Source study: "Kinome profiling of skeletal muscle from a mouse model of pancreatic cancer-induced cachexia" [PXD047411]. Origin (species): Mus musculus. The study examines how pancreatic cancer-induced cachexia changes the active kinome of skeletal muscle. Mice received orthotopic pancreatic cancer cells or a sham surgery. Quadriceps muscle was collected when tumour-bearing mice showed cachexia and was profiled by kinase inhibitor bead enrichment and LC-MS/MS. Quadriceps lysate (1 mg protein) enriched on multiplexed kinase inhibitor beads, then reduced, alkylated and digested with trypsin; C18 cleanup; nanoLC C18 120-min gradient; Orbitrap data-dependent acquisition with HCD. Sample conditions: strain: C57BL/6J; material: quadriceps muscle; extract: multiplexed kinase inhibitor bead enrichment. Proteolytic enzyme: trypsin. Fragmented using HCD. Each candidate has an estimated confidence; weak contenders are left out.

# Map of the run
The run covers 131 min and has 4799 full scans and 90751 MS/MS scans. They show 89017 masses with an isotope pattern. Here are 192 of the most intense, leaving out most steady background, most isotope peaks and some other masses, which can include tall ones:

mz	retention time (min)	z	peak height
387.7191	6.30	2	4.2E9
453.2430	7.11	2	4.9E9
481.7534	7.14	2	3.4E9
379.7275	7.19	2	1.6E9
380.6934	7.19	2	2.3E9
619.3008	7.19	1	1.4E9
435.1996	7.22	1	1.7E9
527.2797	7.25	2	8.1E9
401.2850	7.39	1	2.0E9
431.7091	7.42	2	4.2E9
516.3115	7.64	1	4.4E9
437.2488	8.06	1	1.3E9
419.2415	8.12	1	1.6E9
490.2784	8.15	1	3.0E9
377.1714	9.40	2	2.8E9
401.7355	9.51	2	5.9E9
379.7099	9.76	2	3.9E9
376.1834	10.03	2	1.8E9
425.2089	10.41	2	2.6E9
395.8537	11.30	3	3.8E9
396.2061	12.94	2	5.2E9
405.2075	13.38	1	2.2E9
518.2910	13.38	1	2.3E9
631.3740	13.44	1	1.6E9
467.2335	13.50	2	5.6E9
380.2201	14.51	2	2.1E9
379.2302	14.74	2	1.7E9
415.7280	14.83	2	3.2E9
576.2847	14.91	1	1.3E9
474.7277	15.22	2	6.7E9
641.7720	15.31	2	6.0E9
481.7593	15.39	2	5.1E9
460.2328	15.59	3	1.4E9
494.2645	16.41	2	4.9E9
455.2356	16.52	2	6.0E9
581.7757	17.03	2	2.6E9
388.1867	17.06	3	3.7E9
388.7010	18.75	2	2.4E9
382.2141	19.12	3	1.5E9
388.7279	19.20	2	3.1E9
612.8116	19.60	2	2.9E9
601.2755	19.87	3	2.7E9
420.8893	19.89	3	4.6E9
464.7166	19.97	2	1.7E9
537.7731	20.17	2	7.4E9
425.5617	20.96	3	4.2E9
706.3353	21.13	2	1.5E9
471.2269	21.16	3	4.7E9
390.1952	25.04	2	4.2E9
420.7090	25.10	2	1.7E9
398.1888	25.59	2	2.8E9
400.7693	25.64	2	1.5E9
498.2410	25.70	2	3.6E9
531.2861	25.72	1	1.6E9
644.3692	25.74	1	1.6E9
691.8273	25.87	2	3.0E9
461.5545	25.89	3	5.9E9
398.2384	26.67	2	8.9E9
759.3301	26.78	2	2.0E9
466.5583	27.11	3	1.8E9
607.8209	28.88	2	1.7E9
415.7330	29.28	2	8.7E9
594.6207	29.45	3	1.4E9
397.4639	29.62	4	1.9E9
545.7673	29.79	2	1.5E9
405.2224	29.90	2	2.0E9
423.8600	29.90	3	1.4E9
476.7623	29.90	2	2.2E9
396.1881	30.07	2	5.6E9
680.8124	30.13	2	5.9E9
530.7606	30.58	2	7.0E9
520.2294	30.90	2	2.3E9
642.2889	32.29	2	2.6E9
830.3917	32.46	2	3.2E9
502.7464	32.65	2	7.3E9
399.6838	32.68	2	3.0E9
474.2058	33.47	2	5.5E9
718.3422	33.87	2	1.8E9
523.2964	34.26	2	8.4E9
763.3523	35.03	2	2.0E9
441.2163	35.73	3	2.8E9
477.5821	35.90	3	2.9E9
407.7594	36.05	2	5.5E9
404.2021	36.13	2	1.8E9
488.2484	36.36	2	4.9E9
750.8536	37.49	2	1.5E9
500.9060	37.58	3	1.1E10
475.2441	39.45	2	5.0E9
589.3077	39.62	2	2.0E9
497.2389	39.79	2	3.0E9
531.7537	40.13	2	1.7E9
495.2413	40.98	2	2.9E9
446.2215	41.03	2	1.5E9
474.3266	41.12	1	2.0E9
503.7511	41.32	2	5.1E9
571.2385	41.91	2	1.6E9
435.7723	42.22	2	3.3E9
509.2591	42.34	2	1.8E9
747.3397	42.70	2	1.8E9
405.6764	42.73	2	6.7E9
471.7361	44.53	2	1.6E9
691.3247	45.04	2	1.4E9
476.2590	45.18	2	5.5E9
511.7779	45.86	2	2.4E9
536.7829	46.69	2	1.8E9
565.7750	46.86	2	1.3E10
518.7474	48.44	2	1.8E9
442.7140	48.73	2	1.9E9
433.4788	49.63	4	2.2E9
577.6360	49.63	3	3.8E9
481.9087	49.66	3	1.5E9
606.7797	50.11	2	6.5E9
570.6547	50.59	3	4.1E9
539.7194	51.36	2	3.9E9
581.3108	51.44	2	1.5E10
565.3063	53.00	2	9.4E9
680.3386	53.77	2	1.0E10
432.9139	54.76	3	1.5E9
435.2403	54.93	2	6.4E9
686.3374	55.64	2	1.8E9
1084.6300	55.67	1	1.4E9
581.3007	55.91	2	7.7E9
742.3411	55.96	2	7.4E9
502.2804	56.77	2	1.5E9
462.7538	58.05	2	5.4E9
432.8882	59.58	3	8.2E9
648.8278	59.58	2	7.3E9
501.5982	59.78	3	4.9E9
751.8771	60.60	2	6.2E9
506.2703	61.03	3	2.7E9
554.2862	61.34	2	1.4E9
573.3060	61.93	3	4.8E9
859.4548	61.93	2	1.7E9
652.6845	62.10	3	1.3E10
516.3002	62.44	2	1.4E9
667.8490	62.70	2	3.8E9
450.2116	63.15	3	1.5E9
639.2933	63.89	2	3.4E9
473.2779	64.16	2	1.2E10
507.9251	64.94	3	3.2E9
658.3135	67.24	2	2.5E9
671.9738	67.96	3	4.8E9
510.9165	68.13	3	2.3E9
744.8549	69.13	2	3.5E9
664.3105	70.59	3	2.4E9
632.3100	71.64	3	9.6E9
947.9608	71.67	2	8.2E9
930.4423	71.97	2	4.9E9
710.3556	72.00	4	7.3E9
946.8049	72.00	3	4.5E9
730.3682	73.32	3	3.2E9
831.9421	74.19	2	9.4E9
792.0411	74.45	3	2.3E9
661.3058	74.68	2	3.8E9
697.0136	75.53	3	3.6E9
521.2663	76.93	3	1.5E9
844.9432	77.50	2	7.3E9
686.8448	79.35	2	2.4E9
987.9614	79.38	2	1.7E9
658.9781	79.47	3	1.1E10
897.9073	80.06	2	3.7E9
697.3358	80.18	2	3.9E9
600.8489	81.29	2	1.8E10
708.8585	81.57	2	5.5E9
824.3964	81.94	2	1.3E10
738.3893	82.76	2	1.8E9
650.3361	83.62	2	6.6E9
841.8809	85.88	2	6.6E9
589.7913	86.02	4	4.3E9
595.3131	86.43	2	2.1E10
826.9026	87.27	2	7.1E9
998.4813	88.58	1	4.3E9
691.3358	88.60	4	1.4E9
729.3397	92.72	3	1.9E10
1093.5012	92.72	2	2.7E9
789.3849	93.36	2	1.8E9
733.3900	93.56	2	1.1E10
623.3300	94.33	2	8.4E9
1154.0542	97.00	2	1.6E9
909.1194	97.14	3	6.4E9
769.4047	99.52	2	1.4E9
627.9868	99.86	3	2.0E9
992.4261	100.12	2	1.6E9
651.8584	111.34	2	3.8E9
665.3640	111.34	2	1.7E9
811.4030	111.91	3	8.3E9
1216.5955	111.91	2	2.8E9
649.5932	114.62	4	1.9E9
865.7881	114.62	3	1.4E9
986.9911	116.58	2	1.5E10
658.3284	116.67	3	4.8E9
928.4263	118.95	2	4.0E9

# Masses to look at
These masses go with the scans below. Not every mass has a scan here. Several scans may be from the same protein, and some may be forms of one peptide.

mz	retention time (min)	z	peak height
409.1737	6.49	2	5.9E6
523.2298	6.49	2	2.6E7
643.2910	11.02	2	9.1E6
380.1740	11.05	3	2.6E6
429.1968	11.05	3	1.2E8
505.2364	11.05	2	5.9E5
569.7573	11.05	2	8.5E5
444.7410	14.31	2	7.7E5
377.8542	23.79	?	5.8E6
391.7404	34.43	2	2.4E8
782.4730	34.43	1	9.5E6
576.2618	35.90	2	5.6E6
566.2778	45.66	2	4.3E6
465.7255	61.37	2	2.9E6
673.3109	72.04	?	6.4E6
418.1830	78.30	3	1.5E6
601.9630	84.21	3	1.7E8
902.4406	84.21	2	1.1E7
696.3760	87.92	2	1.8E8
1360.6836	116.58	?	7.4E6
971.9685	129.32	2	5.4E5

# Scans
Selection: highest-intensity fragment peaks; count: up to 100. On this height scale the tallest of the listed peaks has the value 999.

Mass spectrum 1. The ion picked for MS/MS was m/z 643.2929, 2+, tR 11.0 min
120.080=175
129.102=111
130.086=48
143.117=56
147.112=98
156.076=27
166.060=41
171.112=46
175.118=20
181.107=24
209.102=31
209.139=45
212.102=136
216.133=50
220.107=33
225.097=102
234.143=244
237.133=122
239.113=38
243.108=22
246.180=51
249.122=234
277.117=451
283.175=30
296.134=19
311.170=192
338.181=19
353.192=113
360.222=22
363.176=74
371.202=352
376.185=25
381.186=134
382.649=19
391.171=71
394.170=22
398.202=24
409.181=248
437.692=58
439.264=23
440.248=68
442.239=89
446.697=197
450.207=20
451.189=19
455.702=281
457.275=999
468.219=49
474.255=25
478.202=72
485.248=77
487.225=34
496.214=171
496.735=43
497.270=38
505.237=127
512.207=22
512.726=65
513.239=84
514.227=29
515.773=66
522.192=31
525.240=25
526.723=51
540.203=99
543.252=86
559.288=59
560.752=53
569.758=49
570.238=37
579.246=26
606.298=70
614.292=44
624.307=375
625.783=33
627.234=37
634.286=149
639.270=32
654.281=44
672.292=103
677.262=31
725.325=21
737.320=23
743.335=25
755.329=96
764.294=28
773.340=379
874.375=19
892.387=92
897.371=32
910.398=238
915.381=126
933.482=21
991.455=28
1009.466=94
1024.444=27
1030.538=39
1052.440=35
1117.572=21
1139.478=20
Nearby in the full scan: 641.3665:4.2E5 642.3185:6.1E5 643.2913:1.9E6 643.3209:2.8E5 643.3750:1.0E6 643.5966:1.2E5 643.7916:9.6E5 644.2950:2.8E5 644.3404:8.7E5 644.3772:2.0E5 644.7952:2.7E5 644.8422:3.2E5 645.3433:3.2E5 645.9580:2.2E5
Explained peaks: [(120.080, "imm. F"), (129.102, "y1-H2O"), (130.086, "y1-NH3"), (147.112, "y1"), (209.139, "int(VH-CO)"), (216.133, "y2-H2O"), (225.097, "int(HS)"), (234.143, "y2"), (237.133, "int(VH)"), (239.113, "int(HT)"), (249.122, "a2"), (277.117, "b2"), (338.181, "int(VHT)"), (353.192, "y3-H2O"), (371.202, "y3"), (376.185, "b3"), (446.697, "y8-H2O²⁺"), (455.702, "y8²⁺"), (468.219, "y4-H2O"), (485.248, "a4"), (505.237, "y9²⁺"), (513.239, "b4"), (525.240, "y5-H2O"), (526.723, "b9²⁺"), (543.252, "y5"), (560.752, "y10-H2O²⁺"), (569.758, "y10²⁺"), (570.238, "b10²⁺"), (614.292, "b5"), (634.286, "prec-H2O²⁺"), (654.281, "y6-H2O"), (672.292, "y6"), (725.325, "b6-H2O"), (743.335, "b6"), (755.329, "y7-H2O"), (773.340, "y7"), (892.387, "y8-H2O"), (897.371, "b8-H2O"), (910.398, "y8"), (915.381, "b8"), (991.455, "y9-H2O"), (1009.466, "y9"), (1024.444, "a9"), (1052.440, "b9"), (1139.478, "b10")]
Match: FEVHTEGDHSK - 99%
Protein: Myomesin 2 (Myom2, Q14BI5)

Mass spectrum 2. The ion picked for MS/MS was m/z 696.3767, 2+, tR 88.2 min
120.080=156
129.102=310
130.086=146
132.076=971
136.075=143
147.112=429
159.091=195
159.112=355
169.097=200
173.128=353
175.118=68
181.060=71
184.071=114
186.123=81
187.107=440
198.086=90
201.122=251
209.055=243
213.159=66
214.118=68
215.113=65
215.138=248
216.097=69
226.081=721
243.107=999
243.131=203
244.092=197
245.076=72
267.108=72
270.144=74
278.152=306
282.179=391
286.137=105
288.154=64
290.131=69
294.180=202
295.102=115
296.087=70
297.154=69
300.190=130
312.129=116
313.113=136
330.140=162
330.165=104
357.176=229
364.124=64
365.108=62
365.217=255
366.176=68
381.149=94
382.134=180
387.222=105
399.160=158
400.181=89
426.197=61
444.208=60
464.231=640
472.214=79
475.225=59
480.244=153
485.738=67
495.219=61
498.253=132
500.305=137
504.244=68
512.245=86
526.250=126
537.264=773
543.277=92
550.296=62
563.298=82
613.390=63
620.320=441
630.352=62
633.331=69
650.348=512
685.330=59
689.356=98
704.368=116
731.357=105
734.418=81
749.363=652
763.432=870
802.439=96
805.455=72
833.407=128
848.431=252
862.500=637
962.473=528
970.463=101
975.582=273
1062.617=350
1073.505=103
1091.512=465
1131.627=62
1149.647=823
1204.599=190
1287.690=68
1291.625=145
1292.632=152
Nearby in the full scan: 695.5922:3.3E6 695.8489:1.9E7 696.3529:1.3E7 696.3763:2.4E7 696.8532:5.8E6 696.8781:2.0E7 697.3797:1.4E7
Explained peaks: [(120.080, "imm. F"), (129.102, "y1-H2O"), (130.086, "y1-NH3"), (147.112, "y1"), (215.113, "a2"), (226.081, "b2-NH3"), (243.107, "b2"), (244.092, "int(GDA)"), (270.144, "int(SSL-H2O)"), (286.137, "int(IGD)"), (288.154, "int(SSL)"), (294.180, "y2"), (312.129, "b3-H2O"), (313.113, "b3-NH3"), (330.140, "b3"), (357.176, "int(IGDA)"), (365.217, "y3"), (387.222, "int(SSLV)"), (399.160, "b4-H2O"), (480.244, "y4"), (512.245, "b5-H2O"), (537.264, "y5"), (630.352, "y12-H2O²⁺"), (650.348, "y6"), (763.432, "y7"), (862.500, "y8"), (975.582, "y9"), (1062.617, "y10"), (1131.627, "y11-H2O"), (1149.647, "y11")]
Match: NQSSLVLIGDAFK - 99%
Protein: Myomesin 2 (Myom2, Q14BI5)
Another precursor seems to contribute: VSLENVEGVWMK, 2+, precursor 695.85. Ions: b2 187.107, y2 278.152, b3 300.190, y3 464.231, b5 543.277, y4 563.298, y5 620.320, y6 749.363, y7 848.431, y8 962.473, y9 1091.512, y10 1204.599, y11 1291.625

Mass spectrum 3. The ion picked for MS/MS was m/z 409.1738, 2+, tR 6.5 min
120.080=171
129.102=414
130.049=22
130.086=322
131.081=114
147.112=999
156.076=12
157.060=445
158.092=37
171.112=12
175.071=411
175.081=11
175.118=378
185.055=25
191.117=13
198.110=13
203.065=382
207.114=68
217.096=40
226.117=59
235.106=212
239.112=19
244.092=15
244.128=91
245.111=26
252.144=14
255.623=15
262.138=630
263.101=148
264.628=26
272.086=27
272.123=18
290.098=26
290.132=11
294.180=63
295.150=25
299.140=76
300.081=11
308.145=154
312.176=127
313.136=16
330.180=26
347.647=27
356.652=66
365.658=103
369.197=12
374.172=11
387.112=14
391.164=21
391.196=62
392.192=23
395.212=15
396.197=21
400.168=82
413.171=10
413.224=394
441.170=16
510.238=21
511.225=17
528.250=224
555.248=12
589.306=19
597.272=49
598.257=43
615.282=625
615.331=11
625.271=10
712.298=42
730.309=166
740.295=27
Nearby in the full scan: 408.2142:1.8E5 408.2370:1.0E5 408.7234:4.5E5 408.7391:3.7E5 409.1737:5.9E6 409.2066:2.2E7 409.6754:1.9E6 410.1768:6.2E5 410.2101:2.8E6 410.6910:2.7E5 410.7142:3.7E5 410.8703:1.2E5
Explained peaks: [(158.092, "y1-NH3"), (175.071, "a2"), (175.118, "y1"), (185.055, "b2-H2O"), (203.065, "b2"), (239.112, "int(TH)"), (255.623, "y4-H2O²⁺"), (264.628, "y4²⁺"), (272.086, "b3-H2O"), (290.098, "b3"), (295.150, "y2-NH3"), (299.140, "y5-H2O²⁺"), (308.145, "y5²⁺"), (312.176, "y2"), (356.652, "y6-H2O²⁺"), (365.658, "y6²⁺"), (387.112, "b4-H2O"), (395.212, "y3-H2O"), (396.197, "y3-NH3"), (400.168, "prec-H2O²⁺"), (413.224, "y3"), (441.170, "int(SDTH)"), (510.238, "y4-H2O"), (511.225, "y4-NH3"), (528.250, "y4"), (597.272, "y5-H2O"), (598.257, "y5-NH3"), (615.282, "y5"), (712.298, "y6-H2O"), (730.309, "y6")]
Match: SDSDTHR - 99%
Protein: Myomesin 2 (Myom2, Q14BI5)

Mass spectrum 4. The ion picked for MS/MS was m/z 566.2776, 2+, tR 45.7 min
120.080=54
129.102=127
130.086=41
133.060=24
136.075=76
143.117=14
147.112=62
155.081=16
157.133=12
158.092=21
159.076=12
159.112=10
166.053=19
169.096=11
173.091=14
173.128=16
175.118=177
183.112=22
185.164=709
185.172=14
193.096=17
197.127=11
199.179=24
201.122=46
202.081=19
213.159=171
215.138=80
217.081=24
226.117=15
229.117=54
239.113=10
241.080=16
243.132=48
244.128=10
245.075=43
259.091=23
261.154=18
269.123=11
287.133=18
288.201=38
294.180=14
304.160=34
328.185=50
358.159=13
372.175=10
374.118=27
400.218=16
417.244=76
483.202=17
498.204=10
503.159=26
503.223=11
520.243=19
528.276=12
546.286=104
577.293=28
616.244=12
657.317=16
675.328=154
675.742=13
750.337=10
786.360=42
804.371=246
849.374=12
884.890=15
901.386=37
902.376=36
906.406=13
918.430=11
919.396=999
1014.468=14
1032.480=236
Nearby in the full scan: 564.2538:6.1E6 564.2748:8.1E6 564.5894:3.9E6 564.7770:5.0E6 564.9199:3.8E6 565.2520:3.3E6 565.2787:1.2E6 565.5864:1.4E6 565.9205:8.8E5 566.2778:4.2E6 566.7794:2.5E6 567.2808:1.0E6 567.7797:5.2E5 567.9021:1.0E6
Explained peaks: [(158.092, "y1-NH3"), (175.118, "y1"), (185.164, "a2"), (201.122, "int(LD-CO)"), (213.159, "b2"), (215.138, "int(EL-CO)"), (217.081, "int(DE-CO)"), (229.117, "int(LD)"), (241.080, "int(EE-H2O)"), (243.132, "int(EL)"), (245.075, "int(DE)"), (259.091, "int(EE)"), (287.133, "y2-NH3"), (304.160, "y2"), (328.185, "b3"), (358.159, "int(LDE)"), (372.175, "int(EEL)"), (374.118, "int(DEE)"), (400.218, "y3-NH3"), (417.244, "y3"), (503.159, "int(DEEE)"), (528.276, "y4-H2O"), (546.286, "y4"), (657.317, "y5-H2O"), (675.328, "y5"), (786.360, "y6-H2O"), (804.371, "y6"), (901.386, "y7-H2O"), (902.376, "y7-NH3"), (919.396, "y7"), (1014.468, "y8-H2O"), (1032.480, "y8")]
Match: VLDEEELER - 99%
Protein: Myomesin 2 (Myom2, Q14BI5)

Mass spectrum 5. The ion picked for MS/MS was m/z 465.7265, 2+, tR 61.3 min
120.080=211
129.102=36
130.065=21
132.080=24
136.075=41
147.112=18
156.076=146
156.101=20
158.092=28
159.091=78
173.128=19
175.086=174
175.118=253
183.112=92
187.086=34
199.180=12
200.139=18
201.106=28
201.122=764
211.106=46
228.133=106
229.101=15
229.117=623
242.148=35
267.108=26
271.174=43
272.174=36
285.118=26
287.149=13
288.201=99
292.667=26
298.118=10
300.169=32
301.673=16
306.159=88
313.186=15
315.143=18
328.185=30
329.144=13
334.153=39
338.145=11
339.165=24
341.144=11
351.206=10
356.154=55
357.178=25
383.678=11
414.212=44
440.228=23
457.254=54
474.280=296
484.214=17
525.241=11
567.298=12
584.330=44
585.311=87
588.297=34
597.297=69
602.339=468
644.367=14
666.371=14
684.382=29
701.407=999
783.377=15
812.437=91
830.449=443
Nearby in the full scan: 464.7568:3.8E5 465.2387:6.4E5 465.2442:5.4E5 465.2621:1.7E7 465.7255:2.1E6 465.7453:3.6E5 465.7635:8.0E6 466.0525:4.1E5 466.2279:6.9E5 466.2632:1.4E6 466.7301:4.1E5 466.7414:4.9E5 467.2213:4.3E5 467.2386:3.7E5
Explained peaks: [(120.080, "imm. F"), (156.076, "y1"), (159.091, "imm. W"), (267.108, "y2-H2O"), (285.118, "y2"), (306.159, "a2"), (334.153, "b2"), (338.145, "y3-H2O"), (356.154, "y3"), (383.678, "y6-NH3²⁺"), (484.214, "y4"), (597.297, "y5"), (783.377, "y6")]
Match: FWLQAEH - 90%
Protein: Myomesin 2 (Myom2, Q14BI5)

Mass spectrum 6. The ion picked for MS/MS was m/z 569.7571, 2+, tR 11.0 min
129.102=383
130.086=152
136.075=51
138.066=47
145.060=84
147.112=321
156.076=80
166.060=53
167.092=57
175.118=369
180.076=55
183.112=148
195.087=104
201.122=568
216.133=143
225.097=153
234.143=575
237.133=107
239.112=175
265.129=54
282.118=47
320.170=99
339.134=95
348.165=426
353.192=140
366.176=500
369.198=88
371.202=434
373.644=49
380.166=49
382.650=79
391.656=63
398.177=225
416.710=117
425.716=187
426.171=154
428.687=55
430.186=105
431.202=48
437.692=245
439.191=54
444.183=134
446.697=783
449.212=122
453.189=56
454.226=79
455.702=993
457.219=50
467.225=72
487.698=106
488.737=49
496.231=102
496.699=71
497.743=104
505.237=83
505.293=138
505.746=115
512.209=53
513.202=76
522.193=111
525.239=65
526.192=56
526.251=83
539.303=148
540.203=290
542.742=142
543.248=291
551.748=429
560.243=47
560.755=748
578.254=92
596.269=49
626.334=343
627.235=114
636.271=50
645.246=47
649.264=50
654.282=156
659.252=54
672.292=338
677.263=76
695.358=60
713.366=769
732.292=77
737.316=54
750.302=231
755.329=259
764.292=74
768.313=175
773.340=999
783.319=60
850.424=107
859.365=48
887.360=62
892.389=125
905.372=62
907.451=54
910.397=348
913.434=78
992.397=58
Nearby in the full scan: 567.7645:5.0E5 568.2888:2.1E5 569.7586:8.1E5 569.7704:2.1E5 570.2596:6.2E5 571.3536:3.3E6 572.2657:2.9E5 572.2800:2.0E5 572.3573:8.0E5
Relative to scan 1, the neutral mass is about 147.07 Da lighter. The two peak together, so the shorter may have broken off the longer in the ion source. Recurring here: that scan's y2, y3, y5, y6, y7, y8, y8²⁺ and y9²⁺. Shifted by that mass: that scan's b4 to 366.176 (b3 here), b5 to 467.225 (b4 here), b6 to 596.269 (b5 here), b8 to 768.313 (b7 here), b9 to 905.372 (b8 here).
Explained peaks: [(129.102, "y1-H2O"), (130.086, "y1-NH3"), (147.112, "y1"), (201.122, "a2"), (216.133, "y2-H2O"), (225.097, "int(HS)"), (234.143, "y2"), (237.133, "int(VH)"), (239.112, "int(HT)"), (348.165, "b3-H2O"), (353.192, "y3-H2O"), (366.176, "b3"), (371.202, "y3"), (444.183, "b8-H2O²⁺"), (446.697, "y8-H2O²⁺"), (449.212, "b4-H2O"), (453.189, "b8²⁺"), (455.702, "y8²⁺"), (467.225, "b4"), (487.698, "b9-H2O²⁺"), (496.231, "y9-H2O²⁺"), (505.237, "y9²⁺"), (525.239, "y5-H2O"), (543.248, "y5"), (560.755, "prec-H2O²⁺"), (578.254, "b5-H2O"), (596.269, "b5"), (654.282, "y6-H2O"), (672.292, "y6"), (750.302, "b7-H2O"), (755.329, "y7-H2O"), (768.313, "b7"), (773.340, "y7"), (887.360, "b8-H2O"), (892.389, "y8-H2O"), (905.372, "b8"), (910.397, "y8"), (992.397, "b9")]
Match: EVHTEGDHSK - 99%
Protein: Myomesin 2 (Myom2, Q14BI5)

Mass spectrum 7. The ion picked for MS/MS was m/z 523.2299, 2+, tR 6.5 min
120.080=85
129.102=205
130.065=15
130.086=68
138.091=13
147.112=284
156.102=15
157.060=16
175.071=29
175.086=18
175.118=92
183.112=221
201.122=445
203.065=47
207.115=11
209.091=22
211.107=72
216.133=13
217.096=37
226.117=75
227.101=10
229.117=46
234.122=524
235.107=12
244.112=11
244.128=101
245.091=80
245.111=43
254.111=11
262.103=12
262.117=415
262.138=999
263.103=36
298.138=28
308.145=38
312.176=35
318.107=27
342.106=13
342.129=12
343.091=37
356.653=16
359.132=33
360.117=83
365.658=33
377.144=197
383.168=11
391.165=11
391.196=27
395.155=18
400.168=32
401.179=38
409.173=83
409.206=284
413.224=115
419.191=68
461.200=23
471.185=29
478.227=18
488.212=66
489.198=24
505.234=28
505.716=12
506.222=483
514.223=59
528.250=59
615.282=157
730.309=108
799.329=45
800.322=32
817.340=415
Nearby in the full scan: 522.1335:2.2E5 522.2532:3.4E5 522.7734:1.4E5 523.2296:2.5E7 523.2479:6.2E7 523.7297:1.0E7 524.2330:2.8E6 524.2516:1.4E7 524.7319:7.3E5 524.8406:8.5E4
Relative to scan 3, the neutral mass is about 228.11 Da heavier. The two peak together, so the shorter may have broken off the longer in the ion source. Shared peaks include that scan's y1, y2, y3, y4, y5, y5²⁺, y6 and y6²⁺.
Explained peaks: [(175.118, "y1"), (201.122, "a2"), (211.107, "b2-H2O"), (229.117, "b2"), (298.138, "b3-H2O"), (308.145, "y5²⁺"), (312.176, "y2"), (356.653, "y6-H2O²⁺"), (365.658, "y6²⁺"), (400.168, "y7-H2O²⁺"), (409.173, "y7²⁺"), (413.224, "y3"), (514.223, "prec-H2O²⁺"), (528.250, "y4"), (615.282, "y5"), (730.309, "y6"), (799.329, "y7-H2O"), (817.340, "y7")]
Match: EVSDSDTHR - 99%
Protein: Myomesin 2 (Myom2, Q14BI5)

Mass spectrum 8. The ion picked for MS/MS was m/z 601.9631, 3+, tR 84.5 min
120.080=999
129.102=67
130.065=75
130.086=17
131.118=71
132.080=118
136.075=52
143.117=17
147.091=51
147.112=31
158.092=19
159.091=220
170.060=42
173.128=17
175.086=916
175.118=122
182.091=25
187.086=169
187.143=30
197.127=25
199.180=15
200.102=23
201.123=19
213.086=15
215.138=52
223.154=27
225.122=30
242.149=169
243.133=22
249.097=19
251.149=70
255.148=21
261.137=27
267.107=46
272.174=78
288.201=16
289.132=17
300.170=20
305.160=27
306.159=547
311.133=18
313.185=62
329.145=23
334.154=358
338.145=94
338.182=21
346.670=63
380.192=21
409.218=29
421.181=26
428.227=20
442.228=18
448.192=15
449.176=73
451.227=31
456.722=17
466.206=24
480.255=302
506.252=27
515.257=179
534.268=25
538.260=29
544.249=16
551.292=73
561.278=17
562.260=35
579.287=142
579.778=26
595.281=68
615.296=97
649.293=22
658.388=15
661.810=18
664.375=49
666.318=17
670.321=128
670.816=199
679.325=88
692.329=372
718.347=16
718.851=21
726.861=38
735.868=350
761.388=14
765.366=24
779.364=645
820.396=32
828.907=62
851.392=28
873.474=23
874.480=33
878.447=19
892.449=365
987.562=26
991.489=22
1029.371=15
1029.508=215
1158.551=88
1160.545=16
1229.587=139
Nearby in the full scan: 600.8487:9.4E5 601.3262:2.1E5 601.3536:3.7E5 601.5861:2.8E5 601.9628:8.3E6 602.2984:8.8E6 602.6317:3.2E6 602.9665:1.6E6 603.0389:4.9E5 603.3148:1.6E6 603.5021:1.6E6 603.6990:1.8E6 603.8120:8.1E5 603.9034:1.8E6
Relative to scan 5, this peptide measures about 873.43 Da heavier. Recurring here: that scan's b2. Shifted by that mass: scan 5's y1 to 1029.508 (y9 here), y2 to 1158.551 (y10 here), y3 to 1229.587 (y11 here).
Explained peaks: [(120.080, "imm. F"), (158.092, "y1-NH3"), (159.091, "imm. W"), (173.128, "int(LS-CO)"), (175.118, "y1"), (200.102, "int(QA)"), (201.123, "int(LS)"), (213.086, "int(PD)"), (223.154, "int(HL-CO)"), (242.149, "int(LQ)"), (249.097, "int(EH-H2O)"), (251.149, "int(HL)"), (267.107, "int(EH)"), (272.174, "int(WL-CO)"), (300.170, "int(WL)"), (305.160, "y2-NH3"), (306.159, "a2"), (311.133, "int(QAE-H2O)"), (313.185, "int(LQA)"), (329.145, "int(QAE)"), (334.154, "b2"), (338.145, "int(AEH)"), (338.182, "int(HLS)"), (346.670, "y6²⁺"), (380.192, "int(EHL)"), (409.218, "y3"), (428.227, "int(WLQ)"), (442.228, "int(LQAE)"), (451.227, "int(AEHL)"), (456.722, "b7²⁺"), (466.206, "int(QAEH)"), (480.255, "y4"), (506.252, "y9-H2O²⁺"), (515.257, "y9²⁺"), (579.778, "y10²⁺"), (595.281, "y5"), (615.296, "y11²⁺"), (670.321, "y12-H2O²⁺"), (670.816, "y12-NH3²⁺"), (679.325, "y12²⁺"), (692.329, "y6"), (726.861, "y13-H2O²⁺"), (735.868, "y13²⁺"), (779.364, "y7"), (820.396, "y14-NH3²⁺"), (828.907, "y14²⁺"), (892.449, "y8"), (1029.508, "y9"), (1158.551, "y10"), (1229.587, "y11")]
Match: FWLQAEHLSPDASFR - 99%
Protein: Myomesin 2 (Myom2, Q14BI5)

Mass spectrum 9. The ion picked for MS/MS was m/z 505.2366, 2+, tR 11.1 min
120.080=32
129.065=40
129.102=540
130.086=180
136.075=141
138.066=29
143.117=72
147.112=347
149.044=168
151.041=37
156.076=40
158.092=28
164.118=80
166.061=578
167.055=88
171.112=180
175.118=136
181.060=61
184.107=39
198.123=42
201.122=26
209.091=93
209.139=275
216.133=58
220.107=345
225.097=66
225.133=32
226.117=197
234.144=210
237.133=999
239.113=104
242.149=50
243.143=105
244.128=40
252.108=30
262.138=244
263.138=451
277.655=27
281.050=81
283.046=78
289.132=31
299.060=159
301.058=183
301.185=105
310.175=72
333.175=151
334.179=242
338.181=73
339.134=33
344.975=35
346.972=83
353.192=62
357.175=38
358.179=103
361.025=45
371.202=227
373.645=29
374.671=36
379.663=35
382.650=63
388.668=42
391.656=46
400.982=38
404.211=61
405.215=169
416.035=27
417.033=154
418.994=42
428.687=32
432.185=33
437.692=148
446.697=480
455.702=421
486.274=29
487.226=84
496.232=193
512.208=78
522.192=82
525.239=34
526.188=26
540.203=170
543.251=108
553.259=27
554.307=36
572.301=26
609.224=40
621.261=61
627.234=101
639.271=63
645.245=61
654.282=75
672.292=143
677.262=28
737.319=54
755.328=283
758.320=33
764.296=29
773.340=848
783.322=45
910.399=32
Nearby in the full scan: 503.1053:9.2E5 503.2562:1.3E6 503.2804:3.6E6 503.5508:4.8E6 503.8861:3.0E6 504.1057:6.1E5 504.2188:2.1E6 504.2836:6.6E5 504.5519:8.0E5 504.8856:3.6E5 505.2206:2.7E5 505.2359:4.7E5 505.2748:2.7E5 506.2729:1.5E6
Compared with scan 6, the neutral mass is about 129.04 Da lighter. The two peak together, so the shorter may have broken off the longer in the ion source. The peaks in common include scan 6's y1, y2, y3, y5, y6, y7, y8 and y8²⁺. Moved by the same mass, divided by the ion's charge: that scan's b3 to 237.133 (b2 here), b4 to 338.181 (b3 here), b7 to 639.271 (b6 here), b8²⁺ to 388.668 (b7²⁺ here).
Explained peaks: [(129.102, "y1-H2O"), (130.086, "y1-NH3"), (147.112, "y1"), (209.139, "a2"), (216.133, "y2-H2O"), (225.097, "int(HS)"), (234.144, "y2"), (237.133, "b2"), (239.113, "int(HT)"), (338.181, "b3"), (353.192, "y3-H2O"), (371.202, "y3"), (379.663, "b7-H2O²⁺"), (388.668, "b7²⁺"), (432.185, "b8²⁺"), (446.697, "y8-H2O²⁺"), (455.702, "y8²⁺"), (496.232, "prec-H2O²⁺"), (525.239, "y5-H2O"), (543.251, "y5"), (621.261, "b6-H2O"), (639.271, "b6"), (654.282, "y6-H2O"), (672.292, "y6"), (755.328, "y7-H2O"), (758.320, "b7-H2O"), (773.340, "y7"), (910.399, "y8")]
Match: VHTEGDHSK - 99%
Protein: Myomesin 2 (Myom2, Q14BI5)

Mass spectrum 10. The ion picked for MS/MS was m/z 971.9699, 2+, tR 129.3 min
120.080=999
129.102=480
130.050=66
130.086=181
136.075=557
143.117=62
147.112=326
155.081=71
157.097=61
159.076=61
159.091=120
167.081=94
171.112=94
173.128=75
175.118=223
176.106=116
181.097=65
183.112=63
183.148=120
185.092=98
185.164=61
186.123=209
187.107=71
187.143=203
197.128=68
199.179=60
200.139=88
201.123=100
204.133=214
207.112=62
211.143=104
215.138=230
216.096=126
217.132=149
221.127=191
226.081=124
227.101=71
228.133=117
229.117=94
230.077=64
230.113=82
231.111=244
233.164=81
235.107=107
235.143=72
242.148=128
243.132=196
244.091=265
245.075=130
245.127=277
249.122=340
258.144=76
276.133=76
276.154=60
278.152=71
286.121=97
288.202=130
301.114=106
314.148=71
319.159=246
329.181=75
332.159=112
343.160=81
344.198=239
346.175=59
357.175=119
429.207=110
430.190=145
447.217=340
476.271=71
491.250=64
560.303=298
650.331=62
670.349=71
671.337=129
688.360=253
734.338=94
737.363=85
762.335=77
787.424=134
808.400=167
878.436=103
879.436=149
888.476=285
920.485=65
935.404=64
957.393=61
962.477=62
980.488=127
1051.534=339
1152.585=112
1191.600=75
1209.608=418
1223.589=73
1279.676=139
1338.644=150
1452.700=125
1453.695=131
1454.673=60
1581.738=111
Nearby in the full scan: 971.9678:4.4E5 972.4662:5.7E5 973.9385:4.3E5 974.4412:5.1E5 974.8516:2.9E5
Explained peaks: [(120.080, "imm. F"), (129.102, "y1-H2O"), (130.086, "y1-NH3"), (136.075, "imm. Y"), (147.112, "y1"), (159.076, "int(GT)"), (173.128, "int(TV-CO)"), (183.112, "int(TV-H2O)"), (186.123, "y2-H2O"), (187.107, "y2-NH3"), (187.143, "int(TI-CO)"), (197.128, "int(TI-H2O)"), (200.139, "int(VQ-CO)"), (201.123, "int(TV)"), (204.133, "y2"), (215.138, "int(TI)"), (216.096, "int(EN-CO)"), (221.127, "a2"), (226.081, "int(EN-H2O)"), (228.133, "int(VQ)"), (231.111, "b2-H2O"), (242.148, "int(QI)"), (243.132, "int(IE)"), (244.091, "int(EN)"), (249.122, "b2"), (301.114, "int(NEG)"), (319.159, "y3"), (329.181, "int(TVQ)"), (344.198, "b3-H2O"), (357.175, "int(IEN)"), (429.207, "y4-H2O"), (430.190, "y4-NH3"), (447.217, "y4"), (491.250, "b4"), (560.303, "y5"), (670.349, "y6-H2O"), (671.337, "y6-NH3"), (688.360, "y6"), (734.338, "b6"), (787.424, "y7"), (888.476, "y8"), (1051.534, "y9"), (1152.585, "y10"), (1191.600, "y11-H2O"), (1209.608, "y11"), (1338.644, "y12"), (1452.700, "y13"), (1453.695, "y13 13C"), (1581.738, "y14")]
Match: FTIENEGTYTVQIQDGK - 99%
Protein: Myomesin 2 (Myom2, Q14BI5)

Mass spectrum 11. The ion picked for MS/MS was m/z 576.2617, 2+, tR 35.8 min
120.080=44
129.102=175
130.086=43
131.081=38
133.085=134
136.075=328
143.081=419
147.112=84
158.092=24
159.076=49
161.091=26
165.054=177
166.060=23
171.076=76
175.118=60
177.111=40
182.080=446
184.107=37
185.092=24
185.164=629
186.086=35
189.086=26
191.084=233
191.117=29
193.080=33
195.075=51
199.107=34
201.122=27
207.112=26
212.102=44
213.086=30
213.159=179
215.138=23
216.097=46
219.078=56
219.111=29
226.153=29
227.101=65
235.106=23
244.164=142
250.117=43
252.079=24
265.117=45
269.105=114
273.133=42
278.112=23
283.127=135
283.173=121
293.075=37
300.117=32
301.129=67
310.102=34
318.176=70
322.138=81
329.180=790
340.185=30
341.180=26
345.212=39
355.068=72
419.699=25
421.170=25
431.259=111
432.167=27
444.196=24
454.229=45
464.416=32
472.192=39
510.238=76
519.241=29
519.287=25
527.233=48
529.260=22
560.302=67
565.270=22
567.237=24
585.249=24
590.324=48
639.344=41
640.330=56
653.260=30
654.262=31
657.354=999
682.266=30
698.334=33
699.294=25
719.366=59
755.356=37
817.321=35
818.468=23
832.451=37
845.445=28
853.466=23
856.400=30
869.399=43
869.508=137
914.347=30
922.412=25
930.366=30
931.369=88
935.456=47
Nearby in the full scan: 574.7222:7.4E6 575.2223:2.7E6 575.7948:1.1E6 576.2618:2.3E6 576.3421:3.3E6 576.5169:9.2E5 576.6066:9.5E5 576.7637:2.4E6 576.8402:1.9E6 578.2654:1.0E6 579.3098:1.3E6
Explained peaks: [(136.075, "imm. Y"), (182.080, "y1"), (184.107, "a2"), (195.075, "b2-NH3"), (212.102, "b2"), (265.117, "y2-H2O"), (283.127, "y2"), (310.102, "b3-NH3"), (322.138, "y3-H2O"), (510.238, "y9-H2O²⁺"), (519.241, "y9²⁺"), (567.237, "b5-NH3"), (682.266, "b6-NH3"), (699.294, "b6"), (869.399, "b8"), (922.412, "y8-H2O")]
Match: NPDKEDLGTY - 50% or NPDKEDIGTY - 50%
The I/L forms fit the peaks equally well.
Protein: Myomesin 2 (Myom2, Q14BI5)

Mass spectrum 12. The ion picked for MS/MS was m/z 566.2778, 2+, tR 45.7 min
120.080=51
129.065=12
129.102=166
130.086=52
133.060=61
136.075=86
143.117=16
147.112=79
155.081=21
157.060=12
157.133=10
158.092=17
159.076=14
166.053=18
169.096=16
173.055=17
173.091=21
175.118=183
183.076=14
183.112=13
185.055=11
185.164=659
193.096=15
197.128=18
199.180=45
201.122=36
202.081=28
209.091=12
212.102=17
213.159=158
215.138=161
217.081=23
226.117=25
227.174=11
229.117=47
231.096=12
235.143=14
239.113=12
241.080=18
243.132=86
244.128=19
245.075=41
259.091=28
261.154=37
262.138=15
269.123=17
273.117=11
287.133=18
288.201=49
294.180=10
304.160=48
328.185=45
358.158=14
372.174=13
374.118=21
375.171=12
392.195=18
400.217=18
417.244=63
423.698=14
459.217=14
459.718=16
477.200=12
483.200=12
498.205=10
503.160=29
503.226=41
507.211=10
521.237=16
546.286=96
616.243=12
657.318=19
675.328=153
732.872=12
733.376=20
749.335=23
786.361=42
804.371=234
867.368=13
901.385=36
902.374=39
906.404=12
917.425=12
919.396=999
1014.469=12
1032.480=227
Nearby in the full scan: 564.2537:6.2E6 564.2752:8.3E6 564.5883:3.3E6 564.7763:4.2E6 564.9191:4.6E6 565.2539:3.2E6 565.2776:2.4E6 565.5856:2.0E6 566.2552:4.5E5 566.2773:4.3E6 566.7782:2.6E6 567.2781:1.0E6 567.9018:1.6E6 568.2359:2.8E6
Same precursor as scan 4 and at about the same time. The peaks in common include scan 4's y1, y2, y3, y4, y5, y6, y7 and y8.
Explained peaks: [(158.092, "y1-NH3"), (175.118, "y1"), (185.164, "a2"), (201.122, "int(LD-CO)"), (213.159, "b2"), (215.138, "int(EL-CO)"), (217.081, "int(DE-CO)"), (229.117, "int(LD)"), (231.096, "int(EE-CO)"), (241.080, "int(EE-H2O)"), (243.132, "int(EL)"), (245.075, "int(DE)"), (259.091, "int(EE)"), (287.133, "y2-NH3"), (304.160, "y2"), (328.185, "b3"), (358.158, "int(LDE)"), (372.174, "int(EEL)"), (374.118, "int(DEE)"), (400.217, "y3-NH3"), (417.244, "y3"), (503.160, "int(DEEE)"), (546.286, "y4"), (657.318, "y5-H2O"), (675.328, "y5"), (786.361, "y6-H2O"), (804.371, "y6"), (901.385, "y7-H2O"), (902.374, "y7-NH3"), (919.396, "y7"), (1014.469, "y8-H2O"), (1032.480, "y8")]
Match: VLDEEELER - 99%
Protein: Myomesin 2 (Myom2, Q14BI5)

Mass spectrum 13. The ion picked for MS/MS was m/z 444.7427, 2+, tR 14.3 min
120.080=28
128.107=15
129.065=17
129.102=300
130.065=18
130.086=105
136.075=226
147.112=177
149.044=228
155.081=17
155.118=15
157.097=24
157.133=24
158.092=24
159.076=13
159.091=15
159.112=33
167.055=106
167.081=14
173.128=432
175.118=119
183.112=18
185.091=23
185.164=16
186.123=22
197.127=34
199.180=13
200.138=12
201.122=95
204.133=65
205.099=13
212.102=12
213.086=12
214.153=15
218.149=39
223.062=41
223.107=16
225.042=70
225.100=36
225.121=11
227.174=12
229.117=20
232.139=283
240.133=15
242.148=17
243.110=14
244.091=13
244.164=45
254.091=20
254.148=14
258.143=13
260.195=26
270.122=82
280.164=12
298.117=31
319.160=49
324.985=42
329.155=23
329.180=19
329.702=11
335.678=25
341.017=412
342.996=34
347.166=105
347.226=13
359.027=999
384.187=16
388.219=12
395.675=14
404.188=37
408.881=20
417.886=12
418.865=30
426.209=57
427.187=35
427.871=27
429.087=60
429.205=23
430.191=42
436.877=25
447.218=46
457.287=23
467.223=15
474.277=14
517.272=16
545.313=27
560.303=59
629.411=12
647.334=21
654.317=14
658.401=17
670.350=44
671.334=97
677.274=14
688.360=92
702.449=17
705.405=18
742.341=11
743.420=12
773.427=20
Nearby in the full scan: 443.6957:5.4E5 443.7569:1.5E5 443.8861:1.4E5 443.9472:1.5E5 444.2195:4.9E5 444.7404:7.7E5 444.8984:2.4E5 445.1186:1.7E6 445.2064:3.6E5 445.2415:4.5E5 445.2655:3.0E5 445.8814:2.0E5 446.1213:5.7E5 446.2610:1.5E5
Compared with scan 10, the neutral mass is about 1054.45 Da lighter. The peaks in common include that scan's y1, y2, y3, y4, y5 and y6.
Explained peaks: [(129.102, "y1-H2O"), (130.086, "y1-NH3"), (147.112, "y1"), (173.128, "a2"), (183.112, "b2-H2O"), (186.123, "y2-H2O"), (201.122, "b2"), (204.133, "y2"), (319.160, "y3"), (329.180, "b3"), (335.678, "y6-H2O²⁺"), (429.205, "y4-H2O"), (430.191, "y4-NH3"), (447.218, "y4"), (560.303, "y5"), (670.350, "y6-H2O"), (671.334, "y6-NH3"), (688.360, "y6")]
Match: TVQIQDGK - 99%
Protein: Myomesin 2 (Myom2, Q14BI5)

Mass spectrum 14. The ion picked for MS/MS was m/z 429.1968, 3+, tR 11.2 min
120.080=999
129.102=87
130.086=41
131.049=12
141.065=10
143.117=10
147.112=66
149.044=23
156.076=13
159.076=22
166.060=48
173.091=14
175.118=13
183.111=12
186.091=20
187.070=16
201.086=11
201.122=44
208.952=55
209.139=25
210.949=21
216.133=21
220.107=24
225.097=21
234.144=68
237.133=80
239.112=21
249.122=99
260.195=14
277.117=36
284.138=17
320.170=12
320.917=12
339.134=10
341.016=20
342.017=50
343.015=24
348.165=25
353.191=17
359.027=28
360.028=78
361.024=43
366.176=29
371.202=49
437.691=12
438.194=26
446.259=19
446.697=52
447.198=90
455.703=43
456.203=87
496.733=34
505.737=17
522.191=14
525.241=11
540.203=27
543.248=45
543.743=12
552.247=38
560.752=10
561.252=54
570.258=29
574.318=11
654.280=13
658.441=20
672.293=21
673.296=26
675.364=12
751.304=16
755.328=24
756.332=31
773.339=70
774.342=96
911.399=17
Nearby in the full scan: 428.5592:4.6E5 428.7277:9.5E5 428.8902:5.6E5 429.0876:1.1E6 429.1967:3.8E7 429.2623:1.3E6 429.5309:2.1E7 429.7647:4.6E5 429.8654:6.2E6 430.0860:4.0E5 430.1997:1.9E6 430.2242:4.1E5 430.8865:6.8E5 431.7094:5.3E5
Same neutral mass as scan 1, at another charge and at about the same time. Recurring here: that scan's b2, y1, y2, y3, y5, y6, y7 and y8²⁺.
Explained peaks: [(120.080, "imm. F"), (129.102, "y1-H2O"), (130.086, "y1-NH3"), (147.112, "y1"), (159.076, "int(EG-CO)"), (187.070, "int(EG)"), (209.139, "int(VH-CO)"), (216.133, "y2-H2O"), (225.097, "int(HS)"), (234.144, "y2"), (237.133, "int(VH)"), (239.112, "int(HT)"), (249.122, "a2"), (277.117, "b2"), (348.165, "int(EVH-H2O)"), (353.191, "y3-H2O"), (366.176, "int(EVH)"), (371.202, "y3"), (446.697, "y8-H2O²⁺"), (455.703, "y8²⁺"), (525.241, "y5-H2O"), (543.248, "y5"), (560.752, "y10-H2O²⁺"), (654.280, "y6-H2O"), (672.293, "y6"), (755.328, "y7-H2O"), (773.339, "y7")]
Match: FEVHTEGDHSK - 99%
Protein: Myomesin 2 (Myom2, Q14BI5)

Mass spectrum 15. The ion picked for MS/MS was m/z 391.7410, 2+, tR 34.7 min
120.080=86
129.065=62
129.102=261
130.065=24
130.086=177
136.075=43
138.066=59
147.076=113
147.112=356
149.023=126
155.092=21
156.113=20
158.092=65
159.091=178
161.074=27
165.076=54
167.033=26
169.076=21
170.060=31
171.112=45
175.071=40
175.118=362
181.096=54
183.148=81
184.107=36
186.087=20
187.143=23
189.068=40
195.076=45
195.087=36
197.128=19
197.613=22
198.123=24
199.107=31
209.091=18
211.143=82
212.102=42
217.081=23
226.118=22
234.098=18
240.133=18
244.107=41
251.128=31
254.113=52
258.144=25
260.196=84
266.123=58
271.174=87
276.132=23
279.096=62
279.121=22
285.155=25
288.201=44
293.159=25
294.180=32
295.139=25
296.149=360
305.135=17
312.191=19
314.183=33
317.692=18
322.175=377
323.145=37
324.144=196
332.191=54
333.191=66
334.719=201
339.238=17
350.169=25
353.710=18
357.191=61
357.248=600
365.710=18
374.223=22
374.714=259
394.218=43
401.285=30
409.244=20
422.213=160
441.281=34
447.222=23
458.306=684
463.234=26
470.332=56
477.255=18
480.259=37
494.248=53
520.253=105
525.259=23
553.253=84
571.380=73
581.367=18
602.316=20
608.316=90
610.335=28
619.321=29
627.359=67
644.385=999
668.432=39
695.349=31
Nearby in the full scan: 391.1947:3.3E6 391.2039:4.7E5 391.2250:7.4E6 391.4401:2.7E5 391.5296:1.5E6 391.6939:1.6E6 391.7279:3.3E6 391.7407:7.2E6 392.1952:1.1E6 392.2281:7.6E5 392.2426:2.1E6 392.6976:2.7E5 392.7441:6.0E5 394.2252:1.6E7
Explained peaks: [(129.102, "y1-H2O"), (130.086, "y1-NH3"), (147.112, "y1"), (184.107, "a2"), (195.076, "b2-NH3"), (212.102, "b2"), (260.196, "y2"), (285.155, "a3"), (294.180, "int(PTI-H2O)"), (295.139, "b3-H2O"), (312.191, "int(PTI)"), (334.719, "y6²⁺"), (339.238, "y3-H2O"), (357.248, "y3"), (409.244, "int(PTIP)"), (470.332, "y4"), (571.380, "y5"), (668.432, "y6")]
Match: NPTIPLK - 99%
Protein: Myomesin 2 (Myom2, Q14BI5)

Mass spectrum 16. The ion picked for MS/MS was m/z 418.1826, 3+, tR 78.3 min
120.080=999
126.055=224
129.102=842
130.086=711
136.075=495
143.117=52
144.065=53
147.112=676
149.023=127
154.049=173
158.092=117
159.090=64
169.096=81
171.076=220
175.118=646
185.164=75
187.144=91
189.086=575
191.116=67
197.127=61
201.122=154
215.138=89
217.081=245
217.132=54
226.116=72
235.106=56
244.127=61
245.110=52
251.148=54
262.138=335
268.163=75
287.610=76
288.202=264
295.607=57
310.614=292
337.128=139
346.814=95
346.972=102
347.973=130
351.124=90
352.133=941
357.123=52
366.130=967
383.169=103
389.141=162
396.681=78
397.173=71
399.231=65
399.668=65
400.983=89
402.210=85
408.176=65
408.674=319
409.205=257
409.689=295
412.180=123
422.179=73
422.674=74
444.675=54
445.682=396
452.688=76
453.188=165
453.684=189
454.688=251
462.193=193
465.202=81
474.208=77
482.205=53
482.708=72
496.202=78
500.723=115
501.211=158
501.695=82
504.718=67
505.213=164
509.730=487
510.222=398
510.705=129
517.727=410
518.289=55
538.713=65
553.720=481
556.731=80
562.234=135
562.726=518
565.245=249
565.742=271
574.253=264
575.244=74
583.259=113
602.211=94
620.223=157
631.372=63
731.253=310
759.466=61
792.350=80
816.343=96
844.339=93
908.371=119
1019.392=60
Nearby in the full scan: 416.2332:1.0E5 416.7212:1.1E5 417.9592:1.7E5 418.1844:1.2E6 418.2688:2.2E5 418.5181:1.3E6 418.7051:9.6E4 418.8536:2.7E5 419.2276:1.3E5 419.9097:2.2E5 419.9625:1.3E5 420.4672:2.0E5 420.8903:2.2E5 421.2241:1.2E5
Explained peaks: [(120.080, "imm. F"), (129.102, "y1-H2O"), (130.086, "y1-NH3"), (136.075, "imm. Y"), (147.112, "y1"), (189.086, "a2"), (217.081, "b2"), (244.127, "y2-H2O"), (245.110, "y2-NH3"), (262.138, "y2"), (409.205, "y3"), (412.180, "prec-H2O³⁺"), (453.188, "y7-H2O²⁺"), (453.684, "y7-NH3²⁺"), (462.193, "y7²⁺"), (509.730, "y8-H2O²⁺"), (510.222, "y8-NH3²⁺"), (574.253, "y9-H2O²⁺"), (583.259, "y9²⁺"), (731.253, "b6"), (816.343, "a7"), (844.339, "b7")]
Match: SELAYEIFDK and a calcium ion in place of two protons (+37.947 Da), position not fixed by the fragments - 90%
Protein: Myomesin 2 (Myom2, Q14BI5)

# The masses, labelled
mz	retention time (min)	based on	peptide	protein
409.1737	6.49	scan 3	SDSDTHR	Myom2
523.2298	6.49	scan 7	EVSDSDTHR	Myom2
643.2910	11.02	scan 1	FEVHTEGDHSK	Myom2
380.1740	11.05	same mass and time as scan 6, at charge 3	EVHTEGDHSK	Myom2
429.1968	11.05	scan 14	FEVHTEGDHSK	Myom2
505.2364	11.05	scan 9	VHTEGDHSK	Myom2
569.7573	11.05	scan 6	EVHTEGDHSK	Myom2
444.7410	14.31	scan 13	TVQIQDGK	Myom2
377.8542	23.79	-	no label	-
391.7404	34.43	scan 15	NPTIPLK	Myom2
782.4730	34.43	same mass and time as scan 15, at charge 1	NPTIPLK	Myom2
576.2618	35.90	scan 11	NPDKEDLGTY (I or L uncertain)	Myom2
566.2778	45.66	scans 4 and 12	VLDEEELER	Myom2
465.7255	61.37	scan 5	FWLQAEH	Myom2
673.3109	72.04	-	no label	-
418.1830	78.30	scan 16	SELAYEIFDK, carrying a calcium ion in place of two protons (+37.947 Da) at an undetermined site	Myom2
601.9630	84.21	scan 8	FWLQAEHLSPDASFR	Myom2
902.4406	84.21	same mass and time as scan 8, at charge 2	FWLQAEHLSPDASFR	Myom2
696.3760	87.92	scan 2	NQSSLVLIGDAFK	Myom2
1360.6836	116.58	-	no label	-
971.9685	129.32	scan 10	FTIENEGTYTVQIQDGK	Myom2

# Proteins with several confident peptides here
- Scans 1, 2, 3, 4, 5, 6, 7, 8, 9, 10, 11, 12, 13, 14, 15 and 16: 14 peptides of Myomesin 2 (Myom2, Q14BI5). These scans cover residues 956-966, 971-980, 995-1003, 1013-1029, 1034-1048, 1055-1063, 1080-1096 and 1099-1111 of its 1463 residues.